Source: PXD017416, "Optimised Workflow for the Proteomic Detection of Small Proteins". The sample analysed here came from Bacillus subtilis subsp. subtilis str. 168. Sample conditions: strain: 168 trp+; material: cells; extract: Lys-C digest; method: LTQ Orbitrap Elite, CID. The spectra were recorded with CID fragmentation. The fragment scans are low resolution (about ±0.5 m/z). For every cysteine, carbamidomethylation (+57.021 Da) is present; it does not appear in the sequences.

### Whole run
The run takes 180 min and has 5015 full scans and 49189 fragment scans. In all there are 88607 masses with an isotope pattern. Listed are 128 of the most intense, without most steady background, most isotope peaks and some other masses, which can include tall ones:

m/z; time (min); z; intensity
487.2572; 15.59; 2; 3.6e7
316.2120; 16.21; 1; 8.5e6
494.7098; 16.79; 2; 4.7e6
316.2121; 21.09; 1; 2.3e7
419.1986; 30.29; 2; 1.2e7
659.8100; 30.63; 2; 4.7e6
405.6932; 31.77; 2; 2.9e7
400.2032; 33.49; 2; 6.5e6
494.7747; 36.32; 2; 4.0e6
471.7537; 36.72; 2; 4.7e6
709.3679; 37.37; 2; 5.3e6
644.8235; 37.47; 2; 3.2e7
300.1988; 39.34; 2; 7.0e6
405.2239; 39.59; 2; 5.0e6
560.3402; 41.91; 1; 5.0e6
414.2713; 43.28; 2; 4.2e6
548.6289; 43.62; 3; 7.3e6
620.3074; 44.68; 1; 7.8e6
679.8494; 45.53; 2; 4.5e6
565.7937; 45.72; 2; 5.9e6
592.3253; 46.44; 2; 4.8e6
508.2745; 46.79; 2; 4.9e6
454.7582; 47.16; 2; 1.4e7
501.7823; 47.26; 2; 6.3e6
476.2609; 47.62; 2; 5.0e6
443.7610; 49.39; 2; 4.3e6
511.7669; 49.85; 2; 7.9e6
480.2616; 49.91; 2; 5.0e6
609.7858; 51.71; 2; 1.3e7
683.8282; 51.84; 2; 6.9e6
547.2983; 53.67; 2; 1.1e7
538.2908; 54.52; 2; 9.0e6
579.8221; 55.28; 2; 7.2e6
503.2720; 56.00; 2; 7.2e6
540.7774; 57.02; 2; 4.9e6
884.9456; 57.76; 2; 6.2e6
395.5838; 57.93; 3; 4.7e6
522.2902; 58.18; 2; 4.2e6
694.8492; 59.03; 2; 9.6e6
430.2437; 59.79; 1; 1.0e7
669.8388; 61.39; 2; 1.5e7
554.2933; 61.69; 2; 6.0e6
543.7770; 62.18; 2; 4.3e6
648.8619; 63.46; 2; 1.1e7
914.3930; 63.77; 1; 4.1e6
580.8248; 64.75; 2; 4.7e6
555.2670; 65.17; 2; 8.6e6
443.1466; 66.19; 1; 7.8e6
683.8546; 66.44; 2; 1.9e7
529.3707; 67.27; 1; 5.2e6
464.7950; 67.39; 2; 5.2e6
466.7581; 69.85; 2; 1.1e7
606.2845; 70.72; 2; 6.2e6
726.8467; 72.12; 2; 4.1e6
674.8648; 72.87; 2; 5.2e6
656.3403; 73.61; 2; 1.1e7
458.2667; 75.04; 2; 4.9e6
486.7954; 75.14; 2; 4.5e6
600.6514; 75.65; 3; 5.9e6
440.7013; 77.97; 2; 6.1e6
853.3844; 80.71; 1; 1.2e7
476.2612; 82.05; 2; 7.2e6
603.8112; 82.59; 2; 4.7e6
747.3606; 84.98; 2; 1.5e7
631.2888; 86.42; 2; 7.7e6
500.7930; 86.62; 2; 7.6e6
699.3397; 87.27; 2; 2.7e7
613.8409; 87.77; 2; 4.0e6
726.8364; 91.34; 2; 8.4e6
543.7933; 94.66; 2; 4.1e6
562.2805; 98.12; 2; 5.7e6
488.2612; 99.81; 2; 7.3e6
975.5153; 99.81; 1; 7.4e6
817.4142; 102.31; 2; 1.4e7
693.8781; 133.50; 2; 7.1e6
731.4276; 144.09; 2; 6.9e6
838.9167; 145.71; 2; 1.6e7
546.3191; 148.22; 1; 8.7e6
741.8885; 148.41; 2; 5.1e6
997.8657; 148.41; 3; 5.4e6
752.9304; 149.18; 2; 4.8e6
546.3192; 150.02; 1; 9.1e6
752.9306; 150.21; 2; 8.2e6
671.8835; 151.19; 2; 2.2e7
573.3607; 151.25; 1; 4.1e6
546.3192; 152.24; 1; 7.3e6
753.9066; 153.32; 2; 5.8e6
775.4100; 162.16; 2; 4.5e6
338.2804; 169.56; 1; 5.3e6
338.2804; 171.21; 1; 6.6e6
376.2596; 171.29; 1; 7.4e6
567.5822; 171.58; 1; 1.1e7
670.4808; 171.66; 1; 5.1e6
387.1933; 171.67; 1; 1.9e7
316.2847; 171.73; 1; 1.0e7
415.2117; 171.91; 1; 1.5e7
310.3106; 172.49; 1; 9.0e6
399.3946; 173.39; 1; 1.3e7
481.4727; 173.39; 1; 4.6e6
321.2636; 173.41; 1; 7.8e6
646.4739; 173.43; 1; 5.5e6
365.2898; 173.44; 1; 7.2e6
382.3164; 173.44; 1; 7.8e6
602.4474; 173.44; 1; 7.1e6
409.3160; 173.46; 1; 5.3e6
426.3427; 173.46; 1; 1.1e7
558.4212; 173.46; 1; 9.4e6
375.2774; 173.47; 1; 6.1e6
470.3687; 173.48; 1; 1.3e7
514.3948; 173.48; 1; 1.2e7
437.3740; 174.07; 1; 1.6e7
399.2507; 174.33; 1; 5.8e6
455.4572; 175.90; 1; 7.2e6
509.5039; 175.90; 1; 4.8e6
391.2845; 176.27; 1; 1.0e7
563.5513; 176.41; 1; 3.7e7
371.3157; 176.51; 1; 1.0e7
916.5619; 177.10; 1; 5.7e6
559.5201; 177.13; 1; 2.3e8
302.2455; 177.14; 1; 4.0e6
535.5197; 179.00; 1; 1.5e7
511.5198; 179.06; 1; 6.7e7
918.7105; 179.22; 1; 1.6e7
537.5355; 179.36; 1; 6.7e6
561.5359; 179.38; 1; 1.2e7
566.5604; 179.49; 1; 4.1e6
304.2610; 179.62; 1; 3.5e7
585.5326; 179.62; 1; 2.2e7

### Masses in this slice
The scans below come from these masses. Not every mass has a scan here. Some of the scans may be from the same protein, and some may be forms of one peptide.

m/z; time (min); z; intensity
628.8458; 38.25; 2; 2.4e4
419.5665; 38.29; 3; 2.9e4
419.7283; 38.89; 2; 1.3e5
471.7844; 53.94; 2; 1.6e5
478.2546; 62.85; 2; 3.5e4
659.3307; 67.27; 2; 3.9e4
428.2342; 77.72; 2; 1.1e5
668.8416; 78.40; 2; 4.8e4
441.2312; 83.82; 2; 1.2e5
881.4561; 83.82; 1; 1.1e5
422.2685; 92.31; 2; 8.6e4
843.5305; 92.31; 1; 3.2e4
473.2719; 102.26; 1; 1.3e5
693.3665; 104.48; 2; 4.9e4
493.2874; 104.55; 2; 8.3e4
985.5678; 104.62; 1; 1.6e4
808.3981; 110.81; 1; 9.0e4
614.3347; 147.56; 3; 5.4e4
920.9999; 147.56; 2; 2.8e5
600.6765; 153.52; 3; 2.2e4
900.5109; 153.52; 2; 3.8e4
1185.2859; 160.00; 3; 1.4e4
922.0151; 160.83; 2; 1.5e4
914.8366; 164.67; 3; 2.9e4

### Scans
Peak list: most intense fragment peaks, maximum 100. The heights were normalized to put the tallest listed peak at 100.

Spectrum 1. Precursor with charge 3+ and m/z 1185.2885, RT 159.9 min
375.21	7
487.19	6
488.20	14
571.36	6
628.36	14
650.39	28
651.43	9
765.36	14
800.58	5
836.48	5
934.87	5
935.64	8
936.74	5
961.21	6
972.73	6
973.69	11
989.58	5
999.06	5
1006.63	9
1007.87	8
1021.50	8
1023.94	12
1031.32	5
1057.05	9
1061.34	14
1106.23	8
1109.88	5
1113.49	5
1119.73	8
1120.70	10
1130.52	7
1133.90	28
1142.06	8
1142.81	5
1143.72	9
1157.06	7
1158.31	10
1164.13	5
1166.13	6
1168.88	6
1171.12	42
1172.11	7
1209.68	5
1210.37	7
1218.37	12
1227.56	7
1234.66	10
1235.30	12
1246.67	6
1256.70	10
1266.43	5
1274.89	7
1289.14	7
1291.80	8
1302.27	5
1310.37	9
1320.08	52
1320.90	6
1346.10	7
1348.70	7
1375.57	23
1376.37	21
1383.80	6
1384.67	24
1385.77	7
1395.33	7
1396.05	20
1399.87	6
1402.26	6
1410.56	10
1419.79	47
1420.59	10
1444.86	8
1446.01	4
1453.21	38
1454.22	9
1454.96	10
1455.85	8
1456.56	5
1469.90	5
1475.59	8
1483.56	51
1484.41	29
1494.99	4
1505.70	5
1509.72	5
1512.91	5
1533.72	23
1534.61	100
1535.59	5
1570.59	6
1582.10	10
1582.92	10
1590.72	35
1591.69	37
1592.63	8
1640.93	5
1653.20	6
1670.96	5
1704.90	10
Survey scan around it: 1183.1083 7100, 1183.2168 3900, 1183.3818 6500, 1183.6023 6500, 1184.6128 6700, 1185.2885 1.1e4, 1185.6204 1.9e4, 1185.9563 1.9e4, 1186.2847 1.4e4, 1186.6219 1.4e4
Putative IDs: {"(carb)-IAFITGAAQGIGEAVARTLASQGAHIAAVDYNPEK": "moderate"}
From: 2,3-dihydro-2,3-dihydroxybenzoate dehydrogenase (dhbA, P39071), if the peptide is right
Explained peaks: 375.21 [b3], 487.19 [y4], 488.20 [b4], 571.36 [b5-H2O], 628.36 [b6-H2O], 650.39 [y5], 651.43 [y5 M+1], 765.36 [y6], 935.64 [y8], 936.74 [y8 M+1], 973.69 [b10], 1006.63 [y9], 1061.34 [b32+++], 1106.23 [y21++], 1119.73 [y10], 1142.06 [y22++], 1143.72 [b12], 1218.37 [b25++], 1234.66 [y24++], 1256.70 [y11], 1274.89 [b26++], 1310.37 [b27++], 1320.08 [y26++], 1383.80 [y27++], 1384.67 [y13], 1385.77 [y13 M+1], 1395.33 [b29++], 1453.21 [b30++], 1454.96 [y29++], 1483.56 [y30++], 1512.91 [y14], 1533.72 [y31++], 1534.61 [b31++], 1590.72 [y32++], 1591.69 [b32++], 1670.96 [y16]

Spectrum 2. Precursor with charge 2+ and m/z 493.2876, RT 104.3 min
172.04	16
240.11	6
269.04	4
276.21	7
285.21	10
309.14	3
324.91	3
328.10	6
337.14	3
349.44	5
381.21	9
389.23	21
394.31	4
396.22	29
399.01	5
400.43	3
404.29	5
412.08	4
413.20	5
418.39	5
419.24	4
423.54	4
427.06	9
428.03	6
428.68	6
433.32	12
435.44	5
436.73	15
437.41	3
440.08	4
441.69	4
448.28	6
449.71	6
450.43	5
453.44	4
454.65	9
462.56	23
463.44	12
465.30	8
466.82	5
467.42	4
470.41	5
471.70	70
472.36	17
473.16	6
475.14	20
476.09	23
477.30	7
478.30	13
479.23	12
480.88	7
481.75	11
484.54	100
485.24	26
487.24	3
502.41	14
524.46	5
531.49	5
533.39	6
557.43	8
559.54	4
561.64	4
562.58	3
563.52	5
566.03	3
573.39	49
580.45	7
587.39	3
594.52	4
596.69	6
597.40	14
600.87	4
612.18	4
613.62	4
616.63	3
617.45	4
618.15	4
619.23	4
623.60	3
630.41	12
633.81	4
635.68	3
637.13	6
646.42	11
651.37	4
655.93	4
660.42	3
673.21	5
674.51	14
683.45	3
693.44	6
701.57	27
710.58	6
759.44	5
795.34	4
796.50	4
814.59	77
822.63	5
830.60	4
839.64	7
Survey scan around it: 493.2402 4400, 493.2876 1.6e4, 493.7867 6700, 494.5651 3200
Putative IDs: {"(carb)-QLQALLEK": "strong"}
From: Uncharacterized protein YtxK (ytxK, P37876)
Explained peaks: 172.04 [b1], 276.21 [y2], 285.21 [b2], 389.23 [y3], 396.22 [b3-NH3], 413.20 [b3], 484.54 [parent-H2O++], 502.41 [y4], 573.39 [y5], 597.40 [b5], 683.45 [y6-H2O], 693.44 [b6-NH3], 701.57 [y6], 814.59 [y7]

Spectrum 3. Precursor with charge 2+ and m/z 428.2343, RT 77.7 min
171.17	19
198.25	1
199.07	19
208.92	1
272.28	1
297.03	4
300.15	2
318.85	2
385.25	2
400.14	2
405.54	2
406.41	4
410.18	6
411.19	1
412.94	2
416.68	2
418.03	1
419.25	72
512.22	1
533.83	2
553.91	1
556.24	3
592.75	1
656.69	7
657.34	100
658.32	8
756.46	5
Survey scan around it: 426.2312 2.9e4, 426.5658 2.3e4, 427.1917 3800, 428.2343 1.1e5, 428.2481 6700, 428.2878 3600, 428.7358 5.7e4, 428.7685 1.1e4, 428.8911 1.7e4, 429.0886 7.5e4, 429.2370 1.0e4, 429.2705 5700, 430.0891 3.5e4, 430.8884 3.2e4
Putative IDs: {"VVTDFFK": "strong"}
From: Ribosomal large subunit pseudouridine synthase B (rluB, P35159)
Explained peaks: 171.17 [a2], 199.07 [b2], 419.25 [parent-H2O++], 556.24 [y4], 657.34 [y5], 658.32 [y5 M+1], 756.46 [y6]

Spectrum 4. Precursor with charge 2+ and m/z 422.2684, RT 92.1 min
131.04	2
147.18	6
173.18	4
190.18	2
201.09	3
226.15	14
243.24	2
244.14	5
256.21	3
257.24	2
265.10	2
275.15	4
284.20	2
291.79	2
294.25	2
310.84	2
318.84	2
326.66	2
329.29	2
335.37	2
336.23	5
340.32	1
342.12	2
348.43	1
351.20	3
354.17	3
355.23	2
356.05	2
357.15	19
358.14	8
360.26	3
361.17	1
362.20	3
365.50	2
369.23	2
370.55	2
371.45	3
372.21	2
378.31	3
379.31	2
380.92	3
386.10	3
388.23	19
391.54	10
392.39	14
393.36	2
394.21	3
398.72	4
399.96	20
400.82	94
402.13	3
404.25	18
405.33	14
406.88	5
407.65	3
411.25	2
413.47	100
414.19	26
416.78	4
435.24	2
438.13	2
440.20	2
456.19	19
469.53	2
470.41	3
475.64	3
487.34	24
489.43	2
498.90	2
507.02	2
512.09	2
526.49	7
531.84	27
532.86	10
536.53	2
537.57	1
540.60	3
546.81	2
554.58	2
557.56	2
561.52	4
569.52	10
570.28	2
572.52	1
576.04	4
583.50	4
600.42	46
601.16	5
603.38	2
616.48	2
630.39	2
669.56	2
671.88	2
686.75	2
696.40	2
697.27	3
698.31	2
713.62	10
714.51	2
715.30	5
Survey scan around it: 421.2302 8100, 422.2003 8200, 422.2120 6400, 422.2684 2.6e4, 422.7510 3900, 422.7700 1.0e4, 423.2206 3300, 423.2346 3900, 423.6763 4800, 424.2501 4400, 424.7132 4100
Putative IDs: {"(carb)-SILVLQK": "strong"}
From: Uncharacterized protein YtxK (ytxK, P37876)
Explained peaks: 131.04 [b1], 147.18 [y1], 226.15 [b2-H2O], 275.15 [y2], 329.29 [a3], 357.15 [b3], 388.23 [y3], 413.47 [parent-H2O++], 456.19 [b4], 487.34 [y4], 569.52 [b5], 600.42 [y5], 713.62 [y6], 714.51 [y6 M+1]

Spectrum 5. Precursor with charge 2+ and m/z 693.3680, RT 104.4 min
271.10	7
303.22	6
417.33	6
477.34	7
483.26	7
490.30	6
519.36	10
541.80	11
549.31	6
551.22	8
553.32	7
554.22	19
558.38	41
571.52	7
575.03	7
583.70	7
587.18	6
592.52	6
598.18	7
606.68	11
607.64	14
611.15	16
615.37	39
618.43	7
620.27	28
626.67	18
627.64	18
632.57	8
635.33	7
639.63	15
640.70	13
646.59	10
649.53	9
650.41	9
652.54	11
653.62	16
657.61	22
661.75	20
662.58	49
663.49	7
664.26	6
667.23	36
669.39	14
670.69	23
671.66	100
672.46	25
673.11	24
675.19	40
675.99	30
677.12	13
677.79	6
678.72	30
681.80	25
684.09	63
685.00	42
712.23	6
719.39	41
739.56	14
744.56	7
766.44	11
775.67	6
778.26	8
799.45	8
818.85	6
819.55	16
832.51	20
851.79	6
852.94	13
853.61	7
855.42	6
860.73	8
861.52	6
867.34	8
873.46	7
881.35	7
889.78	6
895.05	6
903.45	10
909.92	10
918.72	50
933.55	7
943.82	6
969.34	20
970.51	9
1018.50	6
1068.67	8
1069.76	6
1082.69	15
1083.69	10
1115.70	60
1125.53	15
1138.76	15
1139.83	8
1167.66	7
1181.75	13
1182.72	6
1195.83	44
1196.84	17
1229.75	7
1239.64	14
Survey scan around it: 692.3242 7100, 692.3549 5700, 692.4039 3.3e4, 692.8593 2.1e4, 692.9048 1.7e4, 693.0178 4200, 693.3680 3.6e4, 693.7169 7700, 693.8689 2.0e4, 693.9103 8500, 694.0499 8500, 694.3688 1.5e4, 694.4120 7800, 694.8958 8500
Putative IDs: {"(carb)-LNPDAIVTTDGVK": "strong"}
From: Uncharacterized ABC transporter substrate-binding lipoprotein YvrC (yvrC, O34805)
Explained peaks: 271.10 [b2], 303.22 [y3], 483.26 [b4], 519.36 [y5], 554.22 [b5], 558.38 [y11++], 615.37 [y12++], 620.27 [y6], 667.23 [b6], 684.09 [parent-H2O++], 719.39 [y7], 766.44 [b7], 832.51 [y8], 867.34 [b8], 903.45 [y9], 1018.50 [y10], 1115.70 [y11], 1229.75 [y12], 1239.64 [b12]

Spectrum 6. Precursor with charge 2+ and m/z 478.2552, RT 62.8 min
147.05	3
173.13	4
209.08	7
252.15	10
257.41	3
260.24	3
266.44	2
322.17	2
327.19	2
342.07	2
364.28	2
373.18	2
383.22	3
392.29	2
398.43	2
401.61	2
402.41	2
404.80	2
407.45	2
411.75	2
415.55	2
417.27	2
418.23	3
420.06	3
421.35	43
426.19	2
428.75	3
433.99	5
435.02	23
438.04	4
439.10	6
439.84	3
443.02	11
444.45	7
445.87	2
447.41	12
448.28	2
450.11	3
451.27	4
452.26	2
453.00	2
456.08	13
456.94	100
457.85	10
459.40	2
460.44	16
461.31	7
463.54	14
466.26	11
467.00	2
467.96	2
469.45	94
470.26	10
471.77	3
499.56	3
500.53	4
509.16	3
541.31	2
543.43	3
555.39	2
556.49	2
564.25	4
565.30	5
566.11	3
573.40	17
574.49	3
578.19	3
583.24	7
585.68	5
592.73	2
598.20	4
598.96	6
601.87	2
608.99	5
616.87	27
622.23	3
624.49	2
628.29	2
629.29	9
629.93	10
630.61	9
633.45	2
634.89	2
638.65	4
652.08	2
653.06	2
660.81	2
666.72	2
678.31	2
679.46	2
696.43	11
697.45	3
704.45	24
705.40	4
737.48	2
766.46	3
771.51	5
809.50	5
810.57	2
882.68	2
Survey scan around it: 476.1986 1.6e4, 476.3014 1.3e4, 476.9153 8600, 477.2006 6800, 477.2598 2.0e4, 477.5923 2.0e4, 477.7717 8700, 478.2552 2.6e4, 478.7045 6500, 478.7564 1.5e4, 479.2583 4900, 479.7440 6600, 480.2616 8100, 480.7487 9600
Putative IDs: {"(carb)-AHMEALLK": "strong"}
From: Putative acetyltransferase YjbC (yjbC, O31601)
Explained peaks: 252.15 [b2], 260.24 [y2], 383.22 [b3], 421.35 [y7++], 444.45 [y4], 469.45 [parent-H2O++], 565.30 [b5-H2O], 573.40 [y5], 574.49 [y5 M+1], 583.24 [b5], 696.43 [b6], 697.45 [b6 M+1], 704.45 [y6], 705.40 [y6 M+1], 809.50 [b7], 810.57 [b7 M+1]

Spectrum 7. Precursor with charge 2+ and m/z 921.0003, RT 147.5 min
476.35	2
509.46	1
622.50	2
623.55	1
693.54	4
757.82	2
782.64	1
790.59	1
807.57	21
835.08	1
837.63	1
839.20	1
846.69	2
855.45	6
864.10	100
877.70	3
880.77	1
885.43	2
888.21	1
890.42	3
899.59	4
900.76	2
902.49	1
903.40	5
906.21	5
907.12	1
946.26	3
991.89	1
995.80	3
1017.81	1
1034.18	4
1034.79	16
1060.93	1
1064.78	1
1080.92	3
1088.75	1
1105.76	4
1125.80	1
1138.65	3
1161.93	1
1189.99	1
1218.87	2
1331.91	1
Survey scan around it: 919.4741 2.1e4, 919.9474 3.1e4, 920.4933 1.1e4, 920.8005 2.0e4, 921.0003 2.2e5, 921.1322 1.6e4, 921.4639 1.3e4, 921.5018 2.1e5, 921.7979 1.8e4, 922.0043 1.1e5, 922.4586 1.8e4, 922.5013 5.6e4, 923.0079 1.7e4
Putative IDs: {"(carb)-APGQILLANLPSFSNQK": "strong"}
From: Uncharacterized protein YtxK (ytxK, P37876)
Explained peaks: 693.54 [y6-NH3], 807.57 [y7 or b8], 864.10 [y16++], 1034.79 [b10 or y9], 1105.76 [y10]

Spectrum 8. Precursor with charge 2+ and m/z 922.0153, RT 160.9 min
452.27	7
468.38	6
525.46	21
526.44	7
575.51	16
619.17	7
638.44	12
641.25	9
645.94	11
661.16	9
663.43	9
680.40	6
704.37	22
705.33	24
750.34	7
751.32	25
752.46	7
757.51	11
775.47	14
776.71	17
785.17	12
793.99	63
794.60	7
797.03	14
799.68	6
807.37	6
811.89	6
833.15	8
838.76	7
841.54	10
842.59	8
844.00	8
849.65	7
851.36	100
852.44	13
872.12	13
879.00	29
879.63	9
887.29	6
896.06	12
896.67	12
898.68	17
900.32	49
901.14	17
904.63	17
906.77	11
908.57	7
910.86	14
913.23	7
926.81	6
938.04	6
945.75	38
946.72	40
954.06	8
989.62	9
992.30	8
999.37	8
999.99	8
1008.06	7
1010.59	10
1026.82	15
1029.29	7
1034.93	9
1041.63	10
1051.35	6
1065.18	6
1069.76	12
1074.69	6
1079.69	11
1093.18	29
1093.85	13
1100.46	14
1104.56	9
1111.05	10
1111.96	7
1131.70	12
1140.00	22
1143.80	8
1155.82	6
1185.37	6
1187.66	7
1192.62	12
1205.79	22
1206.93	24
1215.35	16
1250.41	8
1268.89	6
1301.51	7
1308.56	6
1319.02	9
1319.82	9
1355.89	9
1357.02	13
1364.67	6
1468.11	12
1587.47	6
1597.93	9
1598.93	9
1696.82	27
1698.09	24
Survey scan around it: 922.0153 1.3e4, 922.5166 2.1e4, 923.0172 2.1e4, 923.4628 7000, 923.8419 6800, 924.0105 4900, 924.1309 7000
Putative IDs: {"(carb)-VDPGLILFGLAESELVK": "strong"}
From: 5-oxoprolinase subunit A (pxpA, P42963)
Explained peaks: 525.46 [b5], 526.44 [b5 M+1], 575.51 [y5], 638.44 [b6], 704.37 [y6], 757.51 [y7-H2O], 775.47 [y7], 851.36 [y16++], 898.68 [b8], 913.23 [parent-H2O++], 945.75 [y9], 1074.69 [y10-H2O], 1205.79 [y11], 1268.89 [b12], 1319.02 [y12], 1355.89 [b13], 1597.93 [b15], 1598.93 [b15 M+1]

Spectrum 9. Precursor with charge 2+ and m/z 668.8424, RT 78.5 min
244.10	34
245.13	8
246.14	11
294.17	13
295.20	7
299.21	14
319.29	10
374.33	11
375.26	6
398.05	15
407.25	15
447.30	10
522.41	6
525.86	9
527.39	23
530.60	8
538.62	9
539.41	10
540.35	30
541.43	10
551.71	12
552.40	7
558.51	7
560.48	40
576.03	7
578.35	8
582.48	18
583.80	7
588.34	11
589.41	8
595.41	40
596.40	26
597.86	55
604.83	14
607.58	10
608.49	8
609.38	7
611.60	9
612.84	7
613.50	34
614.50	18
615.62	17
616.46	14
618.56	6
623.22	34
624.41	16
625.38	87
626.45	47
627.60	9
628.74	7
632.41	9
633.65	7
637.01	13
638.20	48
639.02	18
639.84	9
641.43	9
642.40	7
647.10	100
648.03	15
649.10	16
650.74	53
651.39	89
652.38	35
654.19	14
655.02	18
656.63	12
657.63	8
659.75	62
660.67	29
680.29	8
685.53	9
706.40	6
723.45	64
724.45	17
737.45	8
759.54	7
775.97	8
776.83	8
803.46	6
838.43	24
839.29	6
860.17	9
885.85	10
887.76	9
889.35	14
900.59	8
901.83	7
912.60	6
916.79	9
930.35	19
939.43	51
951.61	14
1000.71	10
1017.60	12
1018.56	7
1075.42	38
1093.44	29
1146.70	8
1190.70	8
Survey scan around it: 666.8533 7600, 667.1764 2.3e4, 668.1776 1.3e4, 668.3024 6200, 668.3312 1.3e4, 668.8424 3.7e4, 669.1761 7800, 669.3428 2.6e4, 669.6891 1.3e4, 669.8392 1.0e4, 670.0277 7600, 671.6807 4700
Putative IDs: {"(carb)-VVGVTTNDTYPK": "strong"}
From: Uncharacterized ABC transporter substrate-binding lipoprotein YvrC (yvrC, O34805)
Explained peaks: 244.10 [y2], 299.21 [b3], 398.05 [b4], 407.25 [y3], 597.86 [y11++], 623.22 [y5], 624.41 [y5 M+1], 659.75 [parent-H2O++], 838.43 [y7], 839.29 [y7 M+1], 930.35 [b9], 939.43 [y8], 1075.42 [b10-H2O], 1093.44 [b10]

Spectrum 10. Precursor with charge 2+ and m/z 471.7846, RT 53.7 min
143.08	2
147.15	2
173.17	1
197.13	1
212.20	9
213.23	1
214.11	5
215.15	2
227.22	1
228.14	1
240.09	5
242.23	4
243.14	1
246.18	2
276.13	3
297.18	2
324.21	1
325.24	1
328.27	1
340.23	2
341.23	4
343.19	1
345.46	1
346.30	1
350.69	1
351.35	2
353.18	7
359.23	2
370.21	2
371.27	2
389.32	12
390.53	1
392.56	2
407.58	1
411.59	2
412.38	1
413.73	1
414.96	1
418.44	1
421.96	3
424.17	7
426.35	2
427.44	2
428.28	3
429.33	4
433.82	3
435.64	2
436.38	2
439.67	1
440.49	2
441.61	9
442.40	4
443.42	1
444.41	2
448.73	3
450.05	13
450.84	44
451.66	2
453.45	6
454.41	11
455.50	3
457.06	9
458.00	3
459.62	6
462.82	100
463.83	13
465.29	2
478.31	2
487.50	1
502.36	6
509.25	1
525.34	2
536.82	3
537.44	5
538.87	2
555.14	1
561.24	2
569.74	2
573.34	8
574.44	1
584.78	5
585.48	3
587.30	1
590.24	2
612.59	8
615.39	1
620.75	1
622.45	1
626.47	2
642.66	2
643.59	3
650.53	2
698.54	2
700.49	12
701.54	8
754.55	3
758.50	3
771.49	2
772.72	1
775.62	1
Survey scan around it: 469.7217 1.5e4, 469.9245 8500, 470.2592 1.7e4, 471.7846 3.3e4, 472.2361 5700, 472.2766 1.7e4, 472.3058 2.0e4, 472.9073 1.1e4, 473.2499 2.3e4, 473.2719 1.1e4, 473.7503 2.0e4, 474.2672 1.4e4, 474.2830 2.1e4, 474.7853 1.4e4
Against scan 2, this peptide measures about 43.01 Da lighter. Shared peaks include scan 2's y2, y3, y4 and y5. Shifted by that mass: scan 2's b2 to 242.23.
Putative IDs: {"QLQALLEK": "very strong"}
From: Uncharacterized protein YtxK (ytxK, P37876)
Explained peaks: 147.15 [y1], 214.11 [a2], 242.23 [b2], 276.13 [y2], 353.18 [b3-NH3], 389.32 [y3], 462.82 [parent-H2O++], 502.36 [y4], 537.44 [b5-NH3], 573.34 [y5], 574.44 [y5 M+1], 650.53 [b6-NH3]

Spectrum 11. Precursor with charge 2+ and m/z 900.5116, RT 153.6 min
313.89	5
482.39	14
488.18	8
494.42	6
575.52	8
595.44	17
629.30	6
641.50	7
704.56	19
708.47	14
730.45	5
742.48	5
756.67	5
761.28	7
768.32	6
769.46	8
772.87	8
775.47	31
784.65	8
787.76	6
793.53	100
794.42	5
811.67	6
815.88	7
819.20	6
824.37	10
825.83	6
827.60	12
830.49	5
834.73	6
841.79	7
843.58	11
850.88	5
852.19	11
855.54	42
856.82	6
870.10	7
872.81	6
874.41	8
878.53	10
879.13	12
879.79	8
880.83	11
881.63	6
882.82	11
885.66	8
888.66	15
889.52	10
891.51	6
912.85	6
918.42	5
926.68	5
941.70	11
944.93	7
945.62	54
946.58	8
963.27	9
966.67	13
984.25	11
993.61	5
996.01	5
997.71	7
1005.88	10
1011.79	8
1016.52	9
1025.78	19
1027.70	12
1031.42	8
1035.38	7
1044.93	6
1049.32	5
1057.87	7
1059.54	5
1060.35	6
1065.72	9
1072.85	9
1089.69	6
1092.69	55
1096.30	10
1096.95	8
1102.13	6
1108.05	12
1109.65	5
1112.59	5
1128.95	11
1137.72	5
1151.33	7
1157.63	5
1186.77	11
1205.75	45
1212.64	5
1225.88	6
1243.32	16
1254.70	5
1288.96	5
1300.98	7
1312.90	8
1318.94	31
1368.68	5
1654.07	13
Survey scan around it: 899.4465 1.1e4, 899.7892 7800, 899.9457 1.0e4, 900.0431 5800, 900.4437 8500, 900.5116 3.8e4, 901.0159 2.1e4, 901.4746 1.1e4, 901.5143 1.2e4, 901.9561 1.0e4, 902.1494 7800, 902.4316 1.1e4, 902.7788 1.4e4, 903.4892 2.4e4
Compared with scan 8, the neutral mass is about 43.01 Da lighter. The peaks in common include that scan's y5, y6, y7, y9, y11 and y12. Moved by the same mass: scan 8's b5 to 482.39, b6 to 595.44, b8 to 855.54, b12 to 1225.88, b13 to 1312.90.
Putative IDs: {"VDPGLILFGLAESELVK": "very strong"}
From: 5-oxoprolinase subunit A (pxpA, P42963)
Explained peaks: 482.39 [b5], 488.18 [y4], 575.52 [y5], 595.44 [b6], 704.56 [y6], 708.47 [b7], 775.47 [y7], 784.65 [y15-H2O++], 793.53 [y15++], 827.60 [a8], 855.54 [b8], 888.66 [y8], 889.52 [y8 M+1], 945.62 [y9], 946.58 [y9 M+1], 997.71 [a10], 1025.78 [b10], 1092.69 [y10], 1096.95 [b11], 1205.75 [y11], 1225.88 [b12], 1300.98 [y12-H2O], 1312.90 [b13], 1318.94 [y12], 1654.07 [b16]

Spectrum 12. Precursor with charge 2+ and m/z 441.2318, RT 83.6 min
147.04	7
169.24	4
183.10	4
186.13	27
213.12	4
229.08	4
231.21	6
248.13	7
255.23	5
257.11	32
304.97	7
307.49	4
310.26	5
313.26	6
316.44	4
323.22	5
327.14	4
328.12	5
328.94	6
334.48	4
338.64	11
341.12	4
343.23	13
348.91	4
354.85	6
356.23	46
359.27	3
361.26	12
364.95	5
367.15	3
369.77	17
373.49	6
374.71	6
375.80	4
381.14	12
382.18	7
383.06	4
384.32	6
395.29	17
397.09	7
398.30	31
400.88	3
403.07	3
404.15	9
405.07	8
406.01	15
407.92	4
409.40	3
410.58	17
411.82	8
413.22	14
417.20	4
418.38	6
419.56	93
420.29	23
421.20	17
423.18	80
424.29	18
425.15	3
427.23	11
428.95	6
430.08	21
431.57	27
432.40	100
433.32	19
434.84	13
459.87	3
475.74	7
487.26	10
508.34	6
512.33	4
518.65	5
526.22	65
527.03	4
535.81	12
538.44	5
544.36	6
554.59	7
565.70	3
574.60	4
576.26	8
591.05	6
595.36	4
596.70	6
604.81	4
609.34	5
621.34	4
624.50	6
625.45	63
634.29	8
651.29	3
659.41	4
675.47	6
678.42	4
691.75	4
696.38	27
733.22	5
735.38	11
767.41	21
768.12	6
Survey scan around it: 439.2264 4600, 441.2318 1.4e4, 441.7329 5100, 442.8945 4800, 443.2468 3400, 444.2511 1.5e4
Putative IDs: {"(carb)-AAAVMFTK": "strong"}
From: 2,3-dihydro-2,3-dihydroxybenzoate dehydrogenase (dhbA, P39071)
Explained peaks: 147.04 [y1], 186.13 [b2], 248.13 [y2], 257.11 [b3], 356.23 [b4], 395.29 [y3], 432.40 [parent-H2O++], 487.26 [b5], 526.22 [y4], 527.03 [y4 M+1], 625.45 [y5], 634.29 [b6], 678.42 [y6-H2O], 696.38 [y6], 735.38 [b7], 767.41 [y7]

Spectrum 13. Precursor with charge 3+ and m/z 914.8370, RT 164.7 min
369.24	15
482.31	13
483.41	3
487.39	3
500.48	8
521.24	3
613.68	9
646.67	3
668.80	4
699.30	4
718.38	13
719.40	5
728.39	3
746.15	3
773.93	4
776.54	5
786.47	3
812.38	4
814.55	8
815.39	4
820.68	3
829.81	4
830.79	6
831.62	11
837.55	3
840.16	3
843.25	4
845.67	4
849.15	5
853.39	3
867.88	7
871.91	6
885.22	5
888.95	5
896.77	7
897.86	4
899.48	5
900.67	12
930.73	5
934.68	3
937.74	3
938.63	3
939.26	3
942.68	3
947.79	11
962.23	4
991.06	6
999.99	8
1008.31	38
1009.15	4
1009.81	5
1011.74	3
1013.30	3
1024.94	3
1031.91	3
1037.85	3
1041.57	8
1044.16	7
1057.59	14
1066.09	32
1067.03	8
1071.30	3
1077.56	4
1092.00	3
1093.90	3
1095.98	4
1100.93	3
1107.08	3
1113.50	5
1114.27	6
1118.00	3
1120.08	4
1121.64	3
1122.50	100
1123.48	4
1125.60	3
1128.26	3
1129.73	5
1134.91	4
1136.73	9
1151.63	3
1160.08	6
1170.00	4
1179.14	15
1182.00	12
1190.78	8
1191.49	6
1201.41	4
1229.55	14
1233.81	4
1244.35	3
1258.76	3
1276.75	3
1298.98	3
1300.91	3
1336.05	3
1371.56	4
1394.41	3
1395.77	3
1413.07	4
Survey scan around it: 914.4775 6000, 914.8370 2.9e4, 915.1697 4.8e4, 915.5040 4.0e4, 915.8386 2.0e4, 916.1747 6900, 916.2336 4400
Putative IDs: {"(carb)-ELTILDPALGTGNLLFTVLNQLSEK": "strong"}
From: Uncharacterized protein YtxK (ytxK, P37876)
Explained peaks: 369.24 [b3-H2O], 482.31 [b4-H2O], 483.41 [b4-H2O M+1], 500.48 [b4], 613.68 [b5], 814.55 [y7-NH3], 815.39 [y7-NH3 M+1], 831.62 [y7], 896.77 [b8], 897.86 [b8 M+1], 930.73 [y8], 947.79 [b18-H2O++], 1008.31 [y19++], 1009.81 [b9], 1031.91 [y9], 1122.50 [y21++], 1179.14 [y22++], 1182.00 [b22-H2O++], 1229.55 [y23++]

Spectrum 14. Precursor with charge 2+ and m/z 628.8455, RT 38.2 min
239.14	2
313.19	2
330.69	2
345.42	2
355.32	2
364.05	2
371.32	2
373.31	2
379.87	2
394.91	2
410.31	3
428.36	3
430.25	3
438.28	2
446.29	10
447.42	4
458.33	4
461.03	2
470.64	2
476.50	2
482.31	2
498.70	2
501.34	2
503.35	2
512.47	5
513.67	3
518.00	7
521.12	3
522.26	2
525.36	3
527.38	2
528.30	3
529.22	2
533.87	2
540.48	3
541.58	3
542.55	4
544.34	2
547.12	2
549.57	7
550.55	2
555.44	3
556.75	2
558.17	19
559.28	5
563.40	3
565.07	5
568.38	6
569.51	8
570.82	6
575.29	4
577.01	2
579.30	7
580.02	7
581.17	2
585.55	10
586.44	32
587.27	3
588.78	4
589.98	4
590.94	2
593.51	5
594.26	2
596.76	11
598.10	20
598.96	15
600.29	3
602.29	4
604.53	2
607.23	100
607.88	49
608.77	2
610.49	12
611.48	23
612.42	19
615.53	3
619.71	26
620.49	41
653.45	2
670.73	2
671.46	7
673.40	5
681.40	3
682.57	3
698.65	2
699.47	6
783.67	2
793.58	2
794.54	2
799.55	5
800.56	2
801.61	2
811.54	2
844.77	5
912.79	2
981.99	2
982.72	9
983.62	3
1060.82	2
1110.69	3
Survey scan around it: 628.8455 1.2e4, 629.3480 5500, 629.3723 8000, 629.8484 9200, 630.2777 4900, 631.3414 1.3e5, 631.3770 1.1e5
Putative IDs: {"TDQLKLPADQK": "very strong"}
From: Uncharacterized protein YtxK (ytxK, P37876)
Explained peaks: 430.25 [a4], 458.33 [b4], 558.17 [y5], 559.28 [y5 M+1], 568.38 [b5-H2O], 586.44 [b5], 587.27 [b5 M+1], 619.71 [parent-H2O++], 681.40 [b6-H2O], 699.47 [b6], 799.55 [y7], 800.56 [y7 M+1], 982.72 [b9], 983.62 [b9 M+1], 1110.69 [b10]

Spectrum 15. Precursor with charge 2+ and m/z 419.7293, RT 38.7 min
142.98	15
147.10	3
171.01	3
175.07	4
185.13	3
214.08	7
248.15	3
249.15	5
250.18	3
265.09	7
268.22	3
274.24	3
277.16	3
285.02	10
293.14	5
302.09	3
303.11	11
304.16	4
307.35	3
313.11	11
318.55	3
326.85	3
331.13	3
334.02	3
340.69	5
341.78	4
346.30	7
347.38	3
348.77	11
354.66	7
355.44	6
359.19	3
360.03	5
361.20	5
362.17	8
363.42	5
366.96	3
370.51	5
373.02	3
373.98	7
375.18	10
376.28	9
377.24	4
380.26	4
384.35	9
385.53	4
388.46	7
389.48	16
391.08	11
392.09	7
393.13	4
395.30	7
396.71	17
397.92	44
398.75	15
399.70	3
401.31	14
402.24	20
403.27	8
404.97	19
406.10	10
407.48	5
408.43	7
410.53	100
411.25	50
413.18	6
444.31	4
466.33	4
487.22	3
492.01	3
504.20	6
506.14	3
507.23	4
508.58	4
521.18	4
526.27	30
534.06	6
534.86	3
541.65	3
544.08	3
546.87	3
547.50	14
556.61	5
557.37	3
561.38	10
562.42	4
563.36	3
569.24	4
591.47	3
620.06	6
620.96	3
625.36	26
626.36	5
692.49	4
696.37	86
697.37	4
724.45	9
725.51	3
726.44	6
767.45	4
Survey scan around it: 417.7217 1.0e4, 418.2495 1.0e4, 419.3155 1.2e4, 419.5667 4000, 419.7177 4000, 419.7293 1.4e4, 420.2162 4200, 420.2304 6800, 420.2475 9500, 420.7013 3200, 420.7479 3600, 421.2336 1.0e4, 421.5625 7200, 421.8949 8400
Compared with scan 12, the neutral mass is about 43.00 Da lighter. Shared peaks include scan 12's y1, y2, y3, y4, y5, y6 and y7. Moved by the same mass: scan 12's b2 to 142.98, b3 to 214.08, b4 to 313.11, b5 to 444.31.
Putative IDs: {"AAAVMFTK": "very strong"}
From: 2,3-dihydro-2,3-dihydroxybenzoate dehydrogenase (dhbA, P39071)
Explained peaks: 142.98 [b2], 147.10 [y1], 214.08 [b3], 248.15 [y2], 313.11 [b4], 348.77 [y6++], 384.35 [y7++], 395.30 [y3], 410.53 [parent-H2O++], 444.31 [b5], 526.27 [y4], 625.36 [y5], 626.36 [y5 M+1], 696.37 [y6], 697.37 [y6 M+1], 767.45 [y7]

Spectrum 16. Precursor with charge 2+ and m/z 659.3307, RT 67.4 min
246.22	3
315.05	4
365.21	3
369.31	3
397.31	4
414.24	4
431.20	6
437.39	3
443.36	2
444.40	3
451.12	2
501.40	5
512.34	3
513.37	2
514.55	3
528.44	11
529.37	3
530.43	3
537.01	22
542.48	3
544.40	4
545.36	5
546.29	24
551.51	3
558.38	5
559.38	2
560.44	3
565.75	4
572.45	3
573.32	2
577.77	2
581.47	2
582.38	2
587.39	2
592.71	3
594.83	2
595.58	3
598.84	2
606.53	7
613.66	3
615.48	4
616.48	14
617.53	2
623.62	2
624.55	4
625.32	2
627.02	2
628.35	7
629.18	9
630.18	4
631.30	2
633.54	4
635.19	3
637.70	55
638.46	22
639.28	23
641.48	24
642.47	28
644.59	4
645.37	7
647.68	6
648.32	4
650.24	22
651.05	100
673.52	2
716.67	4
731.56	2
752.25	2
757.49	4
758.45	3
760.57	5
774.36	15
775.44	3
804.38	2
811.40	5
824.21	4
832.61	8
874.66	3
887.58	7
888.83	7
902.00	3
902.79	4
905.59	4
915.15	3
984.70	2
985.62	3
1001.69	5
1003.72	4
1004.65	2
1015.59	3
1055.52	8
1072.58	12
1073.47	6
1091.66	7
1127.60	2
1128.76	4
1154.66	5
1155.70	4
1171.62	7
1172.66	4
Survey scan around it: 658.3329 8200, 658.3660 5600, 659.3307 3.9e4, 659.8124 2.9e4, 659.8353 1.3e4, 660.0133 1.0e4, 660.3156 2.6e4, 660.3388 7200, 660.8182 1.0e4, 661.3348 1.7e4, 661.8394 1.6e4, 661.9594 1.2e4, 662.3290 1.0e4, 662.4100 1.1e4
Putative IDs: {"(carb)-RDGWSEINAVK": "moderate"}
From: Uncharacterized ABC transporter substrate-binding lipoprotein YvrC (yvrC, O34805), if the peptide is right
Explained peaks: 246.22 [y2], 537.01 [b9++], 544.40 [y5], 558.38 [b4], 559.38 [b4 M+1], 628.35 [b5-NH3], 645.37 [b5], 650.24 [parent-H2O++], 673.52 [y6], 760.57 [y7], 774.36 [b6], 775.44 [b6 M+1], 985.62 [y9-H2O], 1055.52 [b9-NH3], 1072.58 [b9], 1073.47 [b9 M+1], 1154.66 [b10-NH3], 1155.70 [b10-NH3 M+1], 1171.62 [b10], 1172.66 [b10 M+1]

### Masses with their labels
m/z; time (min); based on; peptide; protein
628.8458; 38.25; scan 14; TDQLKLPADQK; ytxK
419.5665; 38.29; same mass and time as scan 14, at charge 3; TDQLKLPADQK; ytxK
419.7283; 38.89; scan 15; AAAVMFTK; dhbA
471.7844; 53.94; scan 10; QLQALLEK; ytxK
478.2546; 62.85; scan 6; (carb)-AHMEALLK; yjbC
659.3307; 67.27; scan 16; (carb)-RDGWSEINAVK (uncertain); yvrC, if the peptide is right
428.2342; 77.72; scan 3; VVTDFFK; rluB
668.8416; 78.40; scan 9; (carb)-VVGVTTNDTYPK; yvrC
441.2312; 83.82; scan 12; (carb)-AAAVMFTK; dhbA
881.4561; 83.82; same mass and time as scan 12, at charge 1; (carb)-AAAVMFTK; dhbA
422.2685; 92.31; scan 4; (carb)-SILVLQK; ytxK
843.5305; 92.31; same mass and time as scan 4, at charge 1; (carb)-SILVLQK; ytxK
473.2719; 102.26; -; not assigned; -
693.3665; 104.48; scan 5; (carb)-LNPDAIVTTDGVK; yvrC
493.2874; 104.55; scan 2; (carb)-QLQALLEK; ytxK
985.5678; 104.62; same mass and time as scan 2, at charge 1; (carb)-QLQALLEK; ytxK
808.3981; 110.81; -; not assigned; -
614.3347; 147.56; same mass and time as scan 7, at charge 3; (carb)-APGQILLANLPSFSNQK; ytxK
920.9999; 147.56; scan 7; (carb)-APGQILLANLPSFSNQK; ytxK
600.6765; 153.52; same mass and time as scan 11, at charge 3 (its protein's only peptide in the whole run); VDPGLILFGLAESELVK; pxpA (rests on one peptide)
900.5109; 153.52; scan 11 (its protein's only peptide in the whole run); VDPGLILFGLAESELVK; pxpA (rests on one peptide)
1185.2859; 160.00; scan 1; (carb)-IAFITGAAQGIGEAVARTLASQGAHIAAVDYNPEK (uncertain); dhbA, if the peptide is right
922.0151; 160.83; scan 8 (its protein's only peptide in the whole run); (carb)-VDPGLILFGLAESELVK; pxpA (rests on one peptide)
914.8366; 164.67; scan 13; (carb)-ELTILDPALGTGNLLFTVLNQLSEK; ytxK

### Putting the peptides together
- Scans 2, 4, 7, 10, 13 and 14: 5 peptides of Uncharacterized protein YtxK (ytxK, P37876). These scans cover residues 44-54, 57-64, 119-143, 283-289 and 296-312 of its 329 residues.
- Scans 5 and 9: 2 peptides of Uncharacterized ABC transporter substrate-binding lipoprotein YvrC (yvrC, O34805). These scans cover residues 80-91 and 248-260 of its 314 residues. Scan 16 may belong here too.